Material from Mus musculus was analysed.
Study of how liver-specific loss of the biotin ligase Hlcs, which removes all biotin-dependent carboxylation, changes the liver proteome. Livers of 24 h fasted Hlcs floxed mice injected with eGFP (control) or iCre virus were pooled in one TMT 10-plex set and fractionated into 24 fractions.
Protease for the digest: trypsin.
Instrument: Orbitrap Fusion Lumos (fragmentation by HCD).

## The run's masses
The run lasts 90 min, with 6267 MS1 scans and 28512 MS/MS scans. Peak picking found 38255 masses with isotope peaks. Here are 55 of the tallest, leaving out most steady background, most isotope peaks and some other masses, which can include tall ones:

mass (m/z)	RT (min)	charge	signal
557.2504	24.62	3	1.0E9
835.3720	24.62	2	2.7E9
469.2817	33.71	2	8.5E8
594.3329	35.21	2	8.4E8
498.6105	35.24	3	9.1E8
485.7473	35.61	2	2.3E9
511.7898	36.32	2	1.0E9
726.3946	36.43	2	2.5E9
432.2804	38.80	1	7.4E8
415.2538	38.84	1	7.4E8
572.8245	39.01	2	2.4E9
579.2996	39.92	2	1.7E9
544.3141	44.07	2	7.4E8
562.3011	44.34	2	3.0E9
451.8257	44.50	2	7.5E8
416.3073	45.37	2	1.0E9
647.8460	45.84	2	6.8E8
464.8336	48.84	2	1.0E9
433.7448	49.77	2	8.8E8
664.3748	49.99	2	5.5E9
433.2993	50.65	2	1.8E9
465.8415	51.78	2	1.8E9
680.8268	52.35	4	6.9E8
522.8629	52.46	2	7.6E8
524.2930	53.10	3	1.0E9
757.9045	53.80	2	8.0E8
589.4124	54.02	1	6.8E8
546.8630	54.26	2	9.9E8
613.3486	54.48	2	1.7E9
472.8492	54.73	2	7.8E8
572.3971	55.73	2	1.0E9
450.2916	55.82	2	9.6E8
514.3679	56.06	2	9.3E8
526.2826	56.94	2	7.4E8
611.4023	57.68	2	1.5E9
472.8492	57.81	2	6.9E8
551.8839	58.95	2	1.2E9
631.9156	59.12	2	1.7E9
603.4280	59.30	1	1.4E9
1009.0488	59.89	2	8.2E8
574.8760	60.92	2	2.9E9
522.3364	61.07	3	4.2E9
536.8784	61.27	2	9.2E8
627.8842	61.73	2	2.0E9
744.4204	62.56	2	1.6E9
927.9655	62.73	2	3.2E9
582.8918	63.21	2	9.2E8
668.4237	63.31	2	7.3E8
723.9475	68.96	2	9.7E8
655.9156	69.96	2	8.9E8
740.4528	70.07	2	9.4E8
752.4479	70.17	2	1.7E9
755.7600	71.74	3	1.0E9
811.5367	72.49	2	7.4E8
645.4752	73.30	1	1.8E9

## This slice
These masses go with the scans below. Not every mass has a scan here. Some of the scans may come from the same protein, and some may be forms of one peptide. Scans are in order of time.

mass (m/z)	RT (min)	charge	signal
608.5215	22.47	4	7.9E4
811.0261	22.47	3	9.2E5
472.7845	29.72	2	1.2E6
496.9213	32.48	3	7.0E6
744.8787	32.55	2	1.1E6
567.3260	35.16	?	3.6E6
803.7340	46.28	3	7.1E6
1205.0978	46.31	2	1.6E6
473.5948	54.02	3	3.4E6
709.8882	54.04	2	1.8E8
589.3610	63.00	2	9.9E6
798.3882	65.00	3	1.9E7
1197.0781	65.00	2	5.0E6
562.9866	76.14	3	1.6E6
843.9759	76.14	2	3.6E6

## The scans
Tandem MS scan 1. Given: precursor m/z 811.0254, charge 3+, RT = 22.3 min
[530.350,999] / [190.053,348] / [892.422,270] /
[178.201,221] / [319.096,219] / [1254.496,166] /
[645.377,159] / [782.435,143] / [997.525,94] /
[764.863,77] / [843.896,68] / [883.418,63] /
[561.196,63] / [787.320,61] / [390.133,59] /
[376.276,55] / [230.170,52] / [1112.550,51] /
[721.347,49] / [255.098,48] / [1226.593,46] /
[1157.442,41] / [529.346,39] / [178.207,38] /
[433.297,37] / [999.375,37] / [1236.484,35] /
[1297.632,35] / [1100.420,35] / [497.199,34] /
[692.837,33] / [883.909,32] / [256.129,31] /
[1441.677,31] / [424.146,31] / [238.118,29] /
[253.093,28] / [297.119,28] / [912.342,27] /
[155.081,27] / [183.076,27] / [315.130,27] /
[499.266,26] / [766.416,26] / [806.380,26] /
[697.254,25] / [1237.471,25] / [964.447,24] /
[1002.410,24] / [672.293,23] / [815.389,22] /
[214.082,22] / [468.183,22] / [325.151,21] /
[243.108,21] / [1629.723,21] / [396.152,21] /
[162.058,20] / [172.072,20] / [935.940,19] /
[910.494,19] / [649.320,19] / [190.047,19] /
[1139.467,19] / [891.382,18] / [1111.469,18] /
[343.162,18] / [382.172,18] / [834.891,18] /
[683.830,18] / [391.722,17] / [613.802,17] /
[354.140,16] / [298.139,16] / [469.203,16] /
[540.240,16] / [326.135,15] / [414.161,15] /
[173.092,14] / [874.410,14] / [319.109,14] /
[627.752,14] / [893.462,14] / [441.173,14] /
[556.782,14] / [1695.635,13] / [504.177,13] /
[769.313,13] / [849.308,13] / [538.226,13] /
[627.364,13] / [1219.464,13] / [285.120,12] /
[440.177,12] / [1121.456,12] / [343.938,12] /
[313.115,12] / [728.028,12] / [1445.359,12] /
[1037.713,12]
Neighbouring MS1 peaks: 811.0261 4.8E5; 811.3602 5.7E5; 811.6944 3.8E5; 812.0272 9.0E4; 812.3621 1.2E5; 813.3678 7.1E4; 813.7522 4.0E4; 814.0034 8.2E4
Identified fragments:
ion	m/z
y1	376.276
y2	433.297
y3	530.350
y4	645.377
y5	782.435
y5^2	391.722
y6	910.494
y7	997.525
y7^2	499.266
y8	1112.550
y8^2	556.782
y9	1226.593
y9^2	613.802
y10	1297.632
y10^2	649.320
y11^2	692.837
y12	1441.677
y12^2	721.347
y13^2	764.863
y14^2	815.389
y15^2	843.896
y16^2	892.422
y17^2	935.940
y18^2	964.447
b1	190.053
b2	319.096
b3	390.133
b4	504.177
b5	561.196
y4-18	627.364
y6-17	893.462
y11-18^2	683.830
y14-18^2	806.380
y15-18^2	834.891
y16-18^2	883.418
y16-17^2	883.909
b2-64	255.098
b3-64	326.135
b4-64	440.177
b5-64	497.199
a1	162.058
internal-PG	155.081
internal-NG	172.072
internal-PGT-18	238.118
internal-ANG	243.108
internal-HD	253.093
internal-PGT	256.129
internal-EAN-18	297.119
internal-EAN	315.130
internal-SPGT	343.162
internal-DSQH	468.183
whole tag	230.170
Possible identities:
#1 [Acetyl]-M[Oxidation]EANGSPGTSGSANDSQHDPGK[TMT6plex]: 0.99
Source protein: RNA-binding protein Musashi homolog 2 (Msi2, Q920Q6)

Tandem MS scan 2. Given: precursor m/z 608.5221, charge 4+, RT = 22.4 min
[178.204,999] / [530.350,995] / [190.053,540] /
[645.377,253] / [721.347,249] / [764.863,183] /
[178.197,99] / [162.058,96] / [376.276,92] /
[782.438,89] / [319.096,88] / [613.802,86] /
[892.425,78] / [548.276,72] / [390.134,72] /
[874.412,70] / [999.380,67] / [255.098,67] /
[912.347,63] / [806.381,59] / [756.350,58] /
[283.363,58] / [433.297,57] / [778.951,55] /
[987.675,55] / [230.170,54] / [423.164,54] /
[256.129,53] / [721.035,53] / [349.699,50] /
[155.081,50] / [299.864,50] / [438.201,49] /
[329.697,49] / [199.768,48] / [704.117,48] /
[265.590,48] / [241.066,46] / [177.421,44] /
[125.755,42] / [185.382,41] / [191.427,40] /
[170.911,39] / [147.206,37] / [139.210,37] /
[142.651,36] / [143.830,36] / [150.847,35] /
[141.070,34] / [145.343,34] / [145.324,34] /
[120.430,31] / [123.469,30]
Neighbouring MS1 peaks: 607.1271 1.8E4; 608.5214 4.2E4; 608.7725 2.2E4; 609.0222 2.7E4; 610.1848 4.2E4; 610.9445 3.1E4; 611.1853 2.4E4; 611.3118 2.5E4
The same neutral mass as scan 1, at another charge and at about the same time. Shared peaks include scan 1's y2, y3, y4, y5, y9^2, y12^2, y13^2 and y16^2.
Identified fragments:
ion	m/z
y1	376.276
y2	433.297
y3	530.350
y4	645.377
y5	782.438
y9^2	613.802
y12^2	721.347
y13^2	764.863
y16^2	892.425
b1	190.053
b2	319.096
b3	390.134
y13-17^2	756.350
y14-18^2	806.381
b2-64	255.098
a1	162.058
internal-PG	155.081
internal-PGT	256.129
whole tag	230.170
Possible identities:
#1 [Acetyl]-M[Oxidation]EANGSPGTSGSANDSQHDPGK[TMT6plex]: 0.99
Source protein: RNA-binding protein Musashi homolog 2 (Msi2, Q920Q6)

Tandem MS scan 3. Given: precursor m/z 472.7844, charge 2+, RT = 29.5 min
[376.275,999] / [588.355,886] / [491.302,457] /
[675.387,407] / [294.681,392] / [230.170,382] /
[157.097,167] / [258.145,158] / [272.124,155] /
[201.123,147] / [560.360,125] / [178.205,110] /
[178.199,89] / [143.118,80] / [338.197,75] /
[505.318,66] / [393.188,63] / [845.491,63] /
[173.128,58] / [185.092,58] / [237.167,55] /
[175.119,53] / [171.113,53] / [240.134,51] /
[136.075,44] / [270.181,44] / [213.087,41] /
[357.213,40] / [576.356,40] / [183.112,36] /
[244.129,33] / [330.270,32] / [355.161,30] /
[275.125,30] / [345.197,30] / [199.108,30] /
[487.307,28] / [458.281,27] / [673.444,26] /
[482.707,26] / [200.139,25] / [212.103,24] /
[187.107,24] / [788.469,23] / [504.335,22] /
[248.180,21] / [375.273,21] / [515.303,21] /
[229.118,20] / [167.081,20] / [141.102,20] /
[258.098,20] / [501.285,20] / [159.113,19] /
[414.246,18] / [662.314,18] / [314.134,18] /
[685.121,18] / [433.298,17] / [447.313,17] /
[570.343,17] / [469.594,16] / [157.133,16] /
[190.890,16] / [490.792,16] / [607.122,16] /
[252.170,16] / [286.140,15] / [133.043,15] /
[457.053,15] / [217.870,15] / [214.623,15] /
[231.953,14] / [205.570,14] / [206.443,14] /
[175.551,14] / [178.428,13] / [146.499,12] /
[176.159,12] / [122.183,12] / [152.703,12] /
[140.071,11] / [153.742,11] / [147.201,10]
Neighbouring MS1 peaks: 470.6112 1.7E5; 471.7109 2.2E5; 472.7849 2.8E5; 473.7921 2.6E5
Identified fragments:
ion	m/z
y1	376.275
y2	491.302
y3	588.355
y4	675.387
y4^2	338.197
y5	788.469
y6	845.491
b2	157.097
b3	270.181
b4	357.213
y3-18	570.343
y6-18^2	414.246
b3-18	252.170
internal-GI-28	143.118
internal-SP-18	167.081
internal-GI	171.113
internal-IS-28	173.128
internal-IS-18	183.112
internal-SP	185.092
internal-IS	201.123
internal-PD	213.087
internal-GIS-18	240.134
internal-GIS	258.145
whole tag	230.170
Possible identities:
#1 VGISPDK[TMT6plex]: 0.99
Source protein: Glycine--tRNA ligase (Gars1, Q9CZD3)

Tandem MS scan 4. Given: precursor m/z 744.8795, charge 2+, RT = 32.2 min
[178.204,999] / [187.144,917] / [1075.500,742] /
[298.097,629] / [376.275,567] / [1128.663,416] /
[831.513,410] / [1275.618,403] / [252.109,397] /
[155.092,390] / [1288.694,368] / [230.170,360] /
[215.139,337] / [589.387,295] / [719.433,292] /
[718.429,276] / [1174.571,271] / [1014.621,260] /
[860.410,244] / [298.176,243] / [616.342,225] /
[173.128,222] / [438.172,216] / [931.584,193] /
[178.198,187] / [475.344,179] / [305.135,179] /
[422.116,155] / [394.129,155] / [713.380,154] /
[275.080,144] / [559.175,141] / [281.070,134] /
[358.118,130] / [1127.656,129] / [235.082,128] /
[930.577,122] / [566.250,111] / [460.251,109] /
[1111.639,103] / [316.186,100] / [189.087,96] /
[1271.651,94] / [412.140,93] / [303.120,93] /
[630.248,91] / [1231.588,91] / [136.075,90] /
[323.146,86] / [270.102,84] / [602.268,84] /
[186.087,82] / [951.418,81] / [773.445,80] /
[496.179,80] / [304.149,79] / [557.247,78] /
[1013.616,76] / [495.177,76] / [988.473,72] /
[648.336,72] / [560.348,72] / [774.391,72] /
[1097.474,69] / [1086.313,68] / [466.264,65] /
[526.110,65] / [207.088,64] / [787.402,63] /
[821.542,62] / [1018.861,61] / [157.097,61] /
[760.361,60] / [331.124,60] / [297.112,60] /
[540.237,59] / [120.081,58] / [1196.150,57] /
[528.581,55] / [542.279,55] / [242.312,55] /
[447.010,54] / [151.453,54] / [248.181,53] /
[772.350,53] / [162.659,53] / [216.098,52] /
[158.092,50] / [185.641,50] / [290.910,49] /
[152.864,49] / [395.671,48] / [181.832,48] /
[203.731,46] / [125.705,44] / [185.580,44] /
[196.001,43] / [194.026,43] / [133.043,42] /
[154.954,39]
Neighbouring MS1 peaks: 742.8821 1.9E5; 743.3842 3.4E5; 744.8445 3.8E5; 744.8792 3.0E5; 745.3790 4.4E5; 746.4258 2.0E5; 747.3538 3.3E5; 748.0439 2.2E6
Identified fragments:
ion	m/z
y1	376.275
y2	475.344
y3	589.387
y4	718.429
y5	831.513
y6	930.577
b2	298.097
b3	412.140
b4	559.175
b9^2	557.247
y7-64	1013.616
y8-64	1127.656
b3-18	394.129
b4-64	495.177
a2	270.102
C(cam) immonium	133.043
whole tag	230.170
Possible identities:
#1 HC[Carbamidomethyl]NM[Oxidation]VLENVK[TMT6plex]: 0.99
Source protein: Small nuclear ribonucleoprotein Sm D2 (Snrpd2, P62317)

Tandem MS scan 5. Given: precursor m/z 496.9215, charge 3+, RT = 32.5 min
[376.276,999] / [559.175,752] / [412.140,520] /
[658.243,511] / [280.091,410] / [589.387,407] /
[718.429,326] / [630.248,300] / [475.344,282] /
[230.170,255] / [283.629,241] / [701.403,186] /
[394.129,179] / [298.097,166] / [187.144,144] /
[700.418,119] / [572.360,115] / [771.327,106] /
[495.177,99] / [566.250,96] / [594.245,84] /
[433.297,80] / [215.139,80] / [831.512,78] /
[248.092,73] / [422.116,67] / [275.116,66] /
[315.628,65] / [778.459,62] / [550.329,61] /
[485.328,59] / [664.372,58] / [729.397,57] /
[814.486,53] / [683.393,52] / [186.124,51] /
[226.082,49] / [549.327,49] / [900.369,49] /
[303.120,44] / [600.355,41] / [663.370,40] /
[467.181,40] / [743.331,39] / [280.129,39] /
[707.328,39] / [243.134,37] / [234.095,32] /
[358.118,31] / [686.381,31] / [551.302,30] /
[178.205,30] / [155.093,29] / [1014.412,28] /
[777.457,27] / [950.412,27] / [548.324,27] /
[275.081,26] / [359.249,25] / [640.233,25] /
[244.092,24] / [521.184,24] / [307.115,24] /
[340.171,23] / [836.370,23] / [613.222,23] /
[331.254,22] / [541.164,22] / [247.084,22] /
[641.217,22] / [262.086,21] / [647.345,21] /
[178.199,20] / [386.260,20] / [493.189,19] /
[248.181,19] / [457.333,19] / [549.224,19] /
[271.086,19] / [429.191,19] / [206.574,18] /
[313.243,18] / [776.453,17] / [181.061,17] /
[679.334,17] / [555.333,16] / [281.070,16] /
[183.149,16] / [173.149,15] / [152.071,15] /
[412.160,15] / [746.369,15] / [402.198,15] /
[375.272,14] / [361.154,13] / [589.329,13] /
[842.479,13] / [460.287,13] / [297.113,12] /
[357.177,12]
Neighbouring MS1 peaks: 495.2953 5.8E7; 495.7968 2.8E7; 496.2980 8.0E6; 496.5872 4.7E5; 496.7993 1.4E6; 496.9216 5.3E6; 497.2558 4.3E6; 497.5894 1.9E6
The same neutral mass as scan 4, in a different charge state and at about the same time. Shared peaks include scan 4's b2, b3, b4, y1, y2, y3, y4 and y5.
Identified fragments:
ion	m/z
y1	376.276
y2	475.344
y3	589.387
y4	718.429
y5	831.512
b2	298.097
b3	412.140
b3^2	206.574
b4	559.175
b4^2	280.091
b5	658.243
b6	771.327
b7	900.369
b8	1014.412
y1-17	359.249
y2-18	457.333
y3-17	572.360
y4-18	700.418
y4-17	701.403
y5-17	814.486
b3-18	394.129
b4-64	495.177
b4-18	541.164
b4-18^2	271.086
b5-64	594.245
b5-18	640.233
b5-17	641.217
b6-64	707.328
b7-64	836.370
b8-64	950.412
a5	630.248
a6	743.331
internal-LE-28	215.139
internal-EN-18	226.082
internal-LE	243.134
internal-EN	244.092
internal-C[Carbamidomethyl]N-28	247.084
internal-NM[Oxidation]	262.086
internal-C[Carbamidomethyl]N	275.081
internal-LEN	357.177
internal-NM[Oxidation]V	361.154
internal-C[Carbamidomethyl]NM[Oxidation]	422.116
internal-C[Carbamidomethyl]NM[Oxidation]V	521.184
whole tag	230.170
Possible identities:
#1 HC[Carbamidomethyl]NM[Oxidation]VLENVK[TMT6plex]: 0.99
Source protein: Small nuclear ribonucleoprotein Sm D2 (Snrpd2, P62317)

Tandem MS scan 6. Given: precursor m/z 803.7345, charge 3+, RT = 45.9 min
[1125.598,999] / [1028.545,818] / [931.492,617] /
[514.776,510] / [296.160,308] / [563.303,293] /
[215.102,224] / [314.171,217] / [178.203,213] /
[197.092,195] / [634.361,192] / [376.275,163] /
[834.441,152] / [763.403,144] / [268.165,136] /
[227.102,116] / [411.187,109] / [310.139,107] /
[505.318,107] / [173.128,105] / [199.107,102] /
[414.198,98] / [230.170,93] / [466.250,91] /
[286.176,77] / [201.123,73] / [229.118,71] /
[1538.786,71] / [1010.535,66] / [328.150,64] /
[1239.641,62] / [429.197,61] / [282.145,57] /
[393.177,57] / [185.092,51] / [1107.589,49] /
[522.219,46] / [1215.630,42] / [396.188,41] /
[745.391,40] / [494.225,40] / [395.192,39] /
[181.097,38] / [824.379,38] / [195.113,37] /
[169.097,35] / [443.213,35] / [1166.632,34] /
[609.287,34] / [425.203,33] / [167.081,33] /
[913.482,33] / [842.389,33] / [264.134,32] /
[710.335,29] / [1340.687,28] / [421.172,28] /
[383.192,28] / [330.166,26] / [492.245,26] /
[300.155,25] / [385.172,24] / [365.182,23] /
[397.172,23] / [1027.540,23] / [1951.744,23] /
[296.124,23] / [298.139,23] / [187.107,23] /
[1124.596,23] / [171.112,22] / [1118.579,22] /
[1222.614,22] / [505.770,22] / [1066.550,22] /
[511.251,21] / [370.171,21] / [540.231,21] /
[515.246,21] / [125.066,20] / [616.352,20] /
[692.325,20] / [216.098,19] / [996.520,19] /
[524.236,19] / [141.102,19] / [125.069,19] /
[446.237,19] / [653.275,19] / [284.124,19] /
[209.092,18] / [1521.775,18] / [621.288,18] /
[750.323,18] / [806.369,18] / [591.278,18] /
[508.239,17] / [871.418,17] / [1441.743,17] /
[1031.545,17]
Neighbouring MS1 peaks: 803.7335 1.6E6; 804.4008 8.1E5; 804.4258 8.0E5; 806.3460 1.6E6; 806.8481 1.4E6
Identified fragments:
ion	m/z
y1	376.275
y2	505.318
y3	634.361
y4	763.403
y5	834.441
y6	931.492
y6^2	466.250
y7	1028.545
y7^2	514.776
y8	1125.598
y8^2	563.303
y9	1239.641
y10	1340.687
y11	1441.743
y12	1538.786
b2	215.102
b3	314.171
b4	443.213
y3-18	616.352
y4-18	745.391
y6-18	913.482
y7-18	1010.535
y7-18^2	505.770
y8-18	1107.589
y9-17	1222.614
y12-17	1521.775
b2-18	197.092
b3-18	296.160
b4-18	425.203
a2	187.107
a3	286.176
internal-PA-28	141.102
internal-PA	169.097
internal-TP-28	171.112
internal-TV-28	173.128
internal-TP-18	181.097
internal-PP	195.113
internal-TP	199.107
internal-TV	201.123
internal-EP-18	209.092
internal-TN	216.098
internal-EP	227.102
internal-VE	229.118
internal-TTP-18	282.145
internal-PAE	298.139
internal-TTP	300.155
internal-PET-18	310.139
internal-PET	328.150
internal-TVE	330.166
internal-PPAE	395.192
internal-PTTN	414.198
internal-PETT	429.197
internal-PPPAE	492.245
internal-PTTNP	511.251
internal-PPAEE	524.236
internal-PPPAEE	621.288
internal-PPAEEE	653.275
whole tag	230.170
Possible identities:
#1 [Acetyl]-ATVEPETTPTTNPPPAEEEK[TMT6plex]: 0.99
Source protein: Eukaryotic translation initiation factor 4E (Eif4e, P63073)

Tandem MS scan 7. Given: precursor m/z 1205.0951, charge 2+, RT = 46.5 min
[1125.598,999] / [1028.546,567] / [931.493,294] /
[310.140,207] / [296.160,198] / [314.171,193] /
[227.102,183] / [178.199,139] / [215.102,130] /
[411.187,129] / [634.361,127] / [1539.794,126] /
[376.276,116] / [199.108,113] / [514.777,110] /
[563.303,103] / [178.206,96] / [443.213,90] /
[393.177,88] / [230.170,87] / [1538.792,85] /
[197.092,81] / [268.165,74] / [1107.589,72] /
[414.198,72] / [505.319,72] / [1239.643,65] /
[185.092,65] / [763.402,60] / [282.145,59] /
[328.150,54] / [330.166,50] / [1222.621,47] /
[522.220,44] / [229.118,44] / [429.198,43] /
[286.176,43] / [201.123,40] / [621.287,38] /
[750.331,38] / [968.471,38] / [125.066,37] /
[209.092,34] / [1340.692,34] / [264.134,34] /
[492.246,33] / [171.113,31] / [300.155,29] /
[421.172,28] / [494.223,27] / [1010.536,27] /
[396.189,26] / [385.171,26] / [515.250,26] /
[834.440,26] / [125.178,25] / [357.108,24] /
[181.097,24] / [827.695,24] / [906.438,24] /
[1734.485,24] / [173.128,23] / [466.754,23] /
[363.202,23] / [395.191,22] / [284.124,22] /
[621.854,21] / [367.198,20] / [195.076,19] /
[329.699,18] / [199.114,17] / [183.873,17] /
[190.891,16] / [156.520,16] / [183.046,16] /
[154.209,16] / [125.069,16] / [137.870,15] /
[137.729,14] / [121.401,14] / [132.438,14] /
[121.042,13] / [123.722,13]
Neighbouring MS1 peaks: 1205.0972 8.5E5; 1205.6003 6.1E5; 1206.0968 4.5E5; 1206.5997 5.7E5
The same neutral mass as scan 6, in a different charge state. Recurring here: scan 6's y4, y5, y6, y7, y8, y9, y10 and y12.
Identified fragments:
ion	m/z
y1	376.276
y2	505.319
y3	634.361
y4	763.402
y5	834.440
y6	931.493
y7	1028.546
y8	1125.598
y9	1239.643
y10	1340.692
y12	1538.792
b2	215.102
b3	314.171
b4	443.213
y7-18	1010.536
y8-18	1107.589
y9-17	1222.621
b2-18	197.092
b3-18	296.160
a3	286.176
internal-TP-28	171.113
internal-TV-28	173.128
internal-TP-18	181.097
internal-TP	199.108
internal-TV	201.123
internal-EP-18	209.092
internal-EP	227.102
internal-VE	229.118
internal-TTP-18	282.145
internal-TTP	300.155
internal-PET-18	310.140
internal-PET	328.150
internal-TVE	330.166
internal-PPPA	363.202
internal-PPAE	395.191
internal-PTTN	414.198
internal-PETT	429.198
internal-PPPAE	492.246
internal-PPPAEE	621.287
whole tag	230.170
y12 isotope	1539.794
Possible identities:
#1 [Acetyl]-ATVEPETTPTTNPPPAEEEK[TMT6plex]: 0.99
Source protein: Eukaryotic translation initiation factor 4E (Eif4e, P63073)

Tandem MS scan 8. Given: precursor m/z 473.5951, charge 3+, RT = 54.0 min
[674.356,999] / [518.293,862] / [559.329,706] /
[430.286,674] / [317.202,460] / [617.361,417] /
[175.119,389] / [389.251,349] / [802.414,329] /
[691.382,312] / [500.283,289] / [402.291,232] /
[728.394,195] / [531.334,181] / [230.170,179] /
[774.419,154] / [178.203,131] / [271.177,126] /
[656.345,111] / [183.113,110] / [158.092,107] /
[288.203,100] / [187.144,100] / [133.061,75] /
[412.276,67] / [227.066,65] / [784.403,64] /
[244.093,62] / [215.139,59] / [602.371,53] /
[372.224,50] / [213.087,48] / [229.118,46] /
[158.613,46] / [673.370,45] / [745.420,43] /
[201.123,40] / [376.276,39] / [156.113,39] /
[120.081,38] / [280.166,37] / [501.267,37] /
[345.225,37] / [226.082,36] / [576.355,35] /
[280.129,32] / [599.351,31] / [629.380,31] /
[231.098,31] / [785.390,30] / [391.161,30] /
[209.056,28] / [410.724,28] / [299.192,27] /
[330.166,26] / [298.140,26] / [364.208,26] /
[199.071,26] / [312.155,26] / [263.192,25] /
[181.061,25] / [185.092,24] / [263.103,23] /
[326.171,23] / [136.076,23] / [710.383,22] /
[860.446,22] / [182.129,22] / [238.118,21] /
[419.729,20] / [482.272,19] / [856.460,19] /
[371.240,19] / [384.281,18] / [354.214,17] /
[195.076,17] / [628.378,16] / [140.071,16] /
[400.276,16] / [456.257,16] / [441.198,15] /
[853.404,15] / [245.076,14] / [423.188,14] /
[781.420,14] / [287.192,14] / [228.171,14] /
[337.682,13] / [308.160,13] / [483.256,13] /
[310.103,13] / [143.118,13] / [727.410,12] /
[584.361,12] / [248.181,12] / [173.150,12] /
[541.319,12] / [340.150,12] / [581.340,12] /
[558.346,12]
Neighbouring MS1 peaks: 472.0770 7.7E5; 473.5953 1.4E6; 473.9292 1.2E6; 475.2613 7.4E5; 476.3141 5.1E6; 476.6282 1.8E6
Identified fragments:
ion	m/z
y1	175.119
y2	288.203
y3	389.251
y4	518.293
y5	617.361
y6	745.420
y7	860.446
b1	317.202
b2	430.286
b3	559.329
b4	674.356
b5	802.414
y1-17	158.092
y2-17	271.177
y3-18	371.240
y3-17	372.224
y4-18	500.283
y4-17	501.267
y5-18	599.351
y6-18	727.410
y6-17	728.394
y6-18^2	364.208
b2-18	412.276
b3-18	541.319
b4-18	656.345
b5-18	784.403
b5-17	785.390
a2	402.291
a3	531.334
a5	774.419
internal-TL-28	187.144
internal-VE-28	201.123
internal-ET-18	213.087
internal-TL	215.139
internal-ED-18	227.066
internal-VE	229.118
internal-ET	231.098
internal-DQ	244.093
internal-ED	245.076
internal-VET-18	312.155
internal-VET	330.166
whole tag	230.170
Possible identities:
#1 [TMT6plex]-SLEDQVETLR: 0.99
Source protein: Glucosidase 2 subunit beta (Prkcsh, O08795)

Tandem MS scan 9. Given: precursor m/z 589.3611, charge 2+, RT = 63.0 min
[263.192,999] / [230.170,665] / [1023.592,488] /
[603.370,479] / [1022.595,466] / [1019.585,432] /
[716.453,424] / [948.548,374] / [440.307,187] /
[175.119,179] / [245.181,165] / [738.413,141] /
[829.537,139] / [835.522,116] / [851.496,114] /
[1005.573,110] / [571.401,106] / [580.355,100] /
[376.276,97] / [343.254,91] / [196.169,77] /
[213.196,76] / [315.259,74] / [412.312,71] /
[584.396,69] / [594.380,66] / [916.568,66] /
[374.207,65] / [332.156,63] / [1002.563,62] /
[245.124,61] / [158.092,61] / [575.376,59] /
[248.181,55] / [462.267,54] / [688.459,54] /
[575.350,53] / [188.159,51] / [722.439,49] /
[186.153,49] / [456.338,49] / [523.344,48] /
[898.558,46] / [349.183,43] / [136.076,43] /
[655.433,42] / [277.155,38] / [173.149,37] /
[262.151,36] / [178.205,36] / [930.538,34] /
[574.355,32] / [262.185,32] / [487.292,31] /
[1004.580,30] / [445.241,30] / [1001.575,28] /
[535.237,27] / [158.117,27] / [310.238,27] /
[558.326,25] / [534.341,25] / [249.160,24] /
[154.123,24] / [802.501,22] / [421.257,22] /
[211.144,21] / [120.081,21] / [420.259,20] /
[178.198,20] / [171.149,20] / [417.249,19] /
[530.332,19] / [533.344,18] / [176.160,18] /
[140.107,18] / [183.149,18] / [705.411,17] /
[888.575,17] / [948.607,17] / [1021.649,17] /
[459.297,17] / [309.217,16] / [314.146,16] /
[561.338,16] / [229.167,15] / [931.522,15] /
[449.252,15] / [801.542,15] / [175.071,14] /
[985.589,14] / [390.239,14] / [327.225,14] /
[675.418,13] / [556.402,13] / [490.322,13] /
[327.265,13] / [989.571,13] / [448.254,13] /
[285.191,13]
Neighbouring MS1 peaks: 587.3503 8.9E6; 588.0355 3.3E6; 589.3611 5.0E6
Identified fragments:
ion	m/z
y1	175.119
y2	262.151
y3	349.183
y4	462.267
y5	575.350
y6	738.413
y7	851.496
b1	327.225
b2	440.307
b3	603.370
b4	716.453
b5	829.537
b6	916.568
y1-17	158.092
y2-17	245.124
y3-17	332.156
y4-17	445.241
y5-17	558.326
y7-18^2	417.249
b6-18	898.558
b7-18	985.589
a2	412.312
a3	575.376
a4	688.459
a5	801.542
a6	888.575
parent-18^2	580.355
internal-LYI	390.239
Y immonium	136.076
whole tag	230.170
Possible identities:
#1 [TMT6plex]-PLYILSSR: 0.99
Source protein: Glucosidase 2 subunit beta (Prkcsh, O08795)

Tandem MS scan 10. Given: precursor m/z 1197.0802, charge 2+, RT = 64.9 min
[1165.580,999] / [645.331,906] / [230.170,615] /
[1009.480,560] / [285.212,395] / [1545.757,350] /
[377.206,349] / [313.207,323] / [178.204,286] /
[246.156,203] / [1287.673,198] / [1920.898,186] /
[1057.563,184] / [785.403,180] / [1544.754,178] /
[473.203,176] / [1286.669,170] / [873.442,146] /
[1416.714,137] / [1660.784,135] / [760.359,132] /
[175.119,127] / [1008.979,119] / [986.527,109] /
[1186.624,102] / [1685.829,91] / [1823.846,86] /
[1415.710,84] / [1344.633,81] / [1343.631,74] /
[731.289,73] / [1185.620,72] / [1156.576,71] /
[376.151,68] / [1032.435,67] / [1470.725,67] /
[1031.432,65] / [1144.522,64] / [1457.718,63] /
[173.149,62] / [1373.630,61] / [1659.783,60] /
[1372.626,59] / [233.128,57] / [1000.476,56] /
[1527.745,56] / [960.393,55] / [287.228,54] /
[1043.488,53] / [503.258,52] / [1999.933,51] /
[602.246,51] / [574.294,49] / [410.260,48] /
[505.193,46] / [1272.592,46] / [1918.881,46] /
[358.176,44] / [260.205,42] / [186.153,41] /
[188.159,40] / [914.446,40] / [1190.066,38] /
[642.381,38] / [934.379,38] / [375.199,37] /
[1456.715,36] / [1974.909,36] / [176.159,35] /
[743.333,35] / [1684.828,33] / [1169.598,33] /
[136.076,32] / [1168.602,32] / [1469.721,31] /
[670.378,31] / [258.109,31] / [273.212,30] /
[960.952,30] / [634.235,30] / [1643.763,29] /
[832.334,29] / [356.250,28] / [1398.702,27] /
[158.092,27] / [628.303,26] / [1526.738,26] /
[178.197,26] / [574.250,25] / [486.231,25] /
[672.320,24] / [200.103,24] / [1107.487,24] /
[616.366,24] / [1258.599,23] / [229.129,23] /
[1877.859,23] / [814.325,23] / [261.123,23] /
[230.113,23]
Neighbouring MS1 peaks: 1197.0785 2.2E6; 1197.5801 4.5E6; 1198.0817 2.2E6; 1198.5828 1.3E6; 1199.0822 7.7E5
Identified fragments:
ion	m/z
y1	175.119
y2	246.156
y3	375.199
y4	503.258
y5	574.294
y6	645.331
y7	760.359
y8	873.442
y9	986.527
y10	1057.563
y11	1185.620
y12	1286.669
y13	1415.710
y14	1544.754
y15	1659.783
y18^2	1008.979
b1	377.206
b7	1107.487
y1-17	158.092
y2-17	229.129
y3-17	358.176
y4-17	486.231
y6-17	628.303
y7-17	743.333
y11-17	1168.602
y14-18	1526.738
y18-17	1999.933
b2-64	410.260
b4-64	670.378
b5-64	785.403
b6-64	914.446
b7-64	1043.488
b9-64	1272.592
b10-64	1343.631
b11-64	1456.715
b13-64	1684.828
internal-DAA	258.109
internal-PYD	376.151
internal-PPYD	473.203
internal-PYDE	505.193
internal-PPYDE	602.246
internal-PYDEE	634.235
internal-PPYDEE	731.289
Y immonium	136.076
whole tag	230.170
y11-17 isotope	1169.598
y11 isotope	1186.624
y12 isotope	1287.673
b10-64 isotope	1344.633
y13 isotope	1416.714
b11-64 isotope	1457.718
Possible identities:
#1 [TMT6plex]-M[Oxidation]PPYDEETQAIIDAAQEAR: 0.99
Source protein: Glucosidase 2 subunit beta (Prkcsh, O08795)

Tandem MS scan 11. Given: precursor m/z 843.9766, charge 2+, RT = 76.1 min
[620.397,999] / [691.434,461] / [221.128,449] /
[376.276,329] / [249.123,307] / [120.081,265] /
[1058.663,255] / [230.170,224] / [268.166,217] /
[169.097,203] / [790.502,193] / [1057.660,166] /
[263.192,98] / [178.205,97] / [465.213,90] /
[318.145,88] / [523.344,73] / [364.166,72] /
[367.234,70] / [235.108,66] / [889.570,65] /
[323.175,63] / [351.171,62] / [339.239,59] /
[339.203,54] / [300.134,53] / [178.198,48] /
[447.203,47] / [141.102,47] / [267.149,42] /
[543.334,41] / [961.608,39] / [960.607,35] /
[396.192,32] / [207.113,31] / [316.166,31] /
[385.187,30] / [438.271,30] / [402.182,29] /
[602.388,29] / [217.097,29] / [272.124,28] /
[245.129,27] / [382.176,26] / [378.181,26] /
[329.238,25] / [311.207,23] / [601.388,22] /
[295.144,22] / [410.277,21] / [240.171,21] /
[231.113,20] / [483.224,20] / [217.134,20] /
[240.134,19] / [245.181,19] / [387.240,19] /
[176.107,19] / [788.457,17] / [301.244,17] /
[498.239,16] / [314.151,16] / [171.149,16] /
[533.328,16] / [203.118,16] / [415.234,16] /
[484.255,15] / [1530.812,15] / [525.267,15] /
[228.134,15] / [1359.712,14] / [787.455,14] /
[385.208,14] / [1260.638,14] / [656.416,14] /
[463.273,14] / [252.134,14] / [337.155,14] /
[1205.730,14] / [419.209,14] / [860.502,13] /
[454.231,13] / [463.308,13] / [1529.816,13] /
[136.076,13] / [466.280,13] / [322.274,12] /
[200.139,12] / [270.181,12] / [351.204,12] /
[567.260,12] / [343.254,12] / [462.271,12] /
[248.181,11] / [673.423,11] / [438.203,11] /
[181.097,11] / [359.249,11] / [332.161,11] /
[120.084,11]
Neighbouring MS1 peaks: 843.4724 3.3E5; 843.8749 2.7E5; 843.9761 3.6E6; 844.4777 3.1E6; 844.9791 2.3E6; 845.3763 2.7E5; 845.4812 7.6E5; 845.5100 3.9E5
Identified fragments:
ion	m/z
y1	376.276
y2	523.344
y3	620.397
y4	691.434
y5	790.502
y6	889.570
y7	960.607
y8	1057.660
b2	249.123
b3	396.192
b4	483.224
y1-17	359.249
y3-18	602.388
y4-18	673.423
b2-18	231.113
b3-18	378.181
b4-18	465.213
a2	221.128
internal-PA-28	141.102
internal-PA	169.097
internal-FS-28	207.113
internal-FS-18	217.097
internal-FP-28	217.134
internal-FS	235.108
internal-FP	245.129
internal-FF-28	267.149
internal-PAV	268.166
internal-AVV	270.181
internal-FF	295.144
internal-SFP-18	314.151
internal-FPA	316.166
internal-SFP	332.161
internal-FFS-18	364.166
internal-PAVV	367.234
internal-FFS	382.176
internal-FPAV	415.234
internal-PAVVA	438.271
F immonium	120.081
whole tag	230.170
y7 isotope	961.608
Possible identities:
#1 TFFSFPAVVAPFK[TMT6plex]: 0.99
Source protein: Glycine--tRNA ligase (Gars1, Q9CZD3)

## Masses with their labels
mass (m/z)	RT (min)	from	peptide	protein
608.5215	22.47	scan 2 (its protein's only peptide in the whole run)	[Acetyl]-M[Oxidation]EANGSPGTSGSANDSQHDPGK[TMT6plex]	Msi2 (rests on one peptide)
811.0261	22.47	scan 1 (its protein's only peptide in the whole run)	[Acetyl]-M[Oxidation]EANGSPGTSGSANDSQHDPGK[TMT6plex]	Msi2 (rests on one peptide)
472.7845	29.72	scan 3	VGISPDK[TMT6plex]	Gars1
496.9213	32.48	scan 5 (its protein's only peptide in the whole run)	HC[Carbamidomethyl]NM[Oxidation]VLENVK[TMT6plex]	Snrpd2 (rests on one peptide)
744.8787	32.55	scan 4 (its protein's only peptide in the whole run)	HC[Carbamidomethyl]NM[Oxidation]VLENVK[TMT6plex]	Snrpd2 (rests on one peptide)
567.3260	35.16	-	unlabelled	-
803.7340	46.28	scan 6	[Acetyl]-ATVEPETTPTTNPPPAEEEK[TMT6plex]	Eif4e
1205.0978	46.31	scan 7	[Acetyl]-ATVEPETTPTTNPPPAEEEK[TMT6plex]	Eif4e
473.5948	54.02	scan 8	[TMT6plex]-SLEDQVETLR	Prkcsh
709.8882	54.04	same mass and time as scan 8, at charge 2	[TMT6plex]-SLEDQVETLR	Prkcsh
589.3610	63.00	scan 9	[TMT6plex]-PLYILSSR	Prkcsh
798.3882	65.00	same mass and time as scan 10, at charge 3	[TMT6plex]-M[Oxidation]PPYDEETQAIIDAAQEAR	Prkcsh
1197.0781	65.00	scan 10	[TMT6plex]-M[Oxidation]PPYDEETQAIIDAAQEAR	Prkcsh
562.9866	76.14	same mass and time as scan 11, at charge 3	TFFSFPAVVAPFK[TMT6plex]	Gars1
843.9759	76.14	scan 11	TFFSFPAVVAPFK[TMT6plex]	Gars1

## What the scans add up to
- Scans 3 and 11: 2 peptides of Glycine--tRNA ligase (Gars1, Q9CZD3). These scans cover residues 410-416 and 593-605 of its 729 residues.
- Scans 8, 9 and 10: 3 peptides of Glucosidase 2 subunit beta (Prkcsh, O08795). These scans cover residues 84-91, 168-177 and 349-367 of its 521 residues.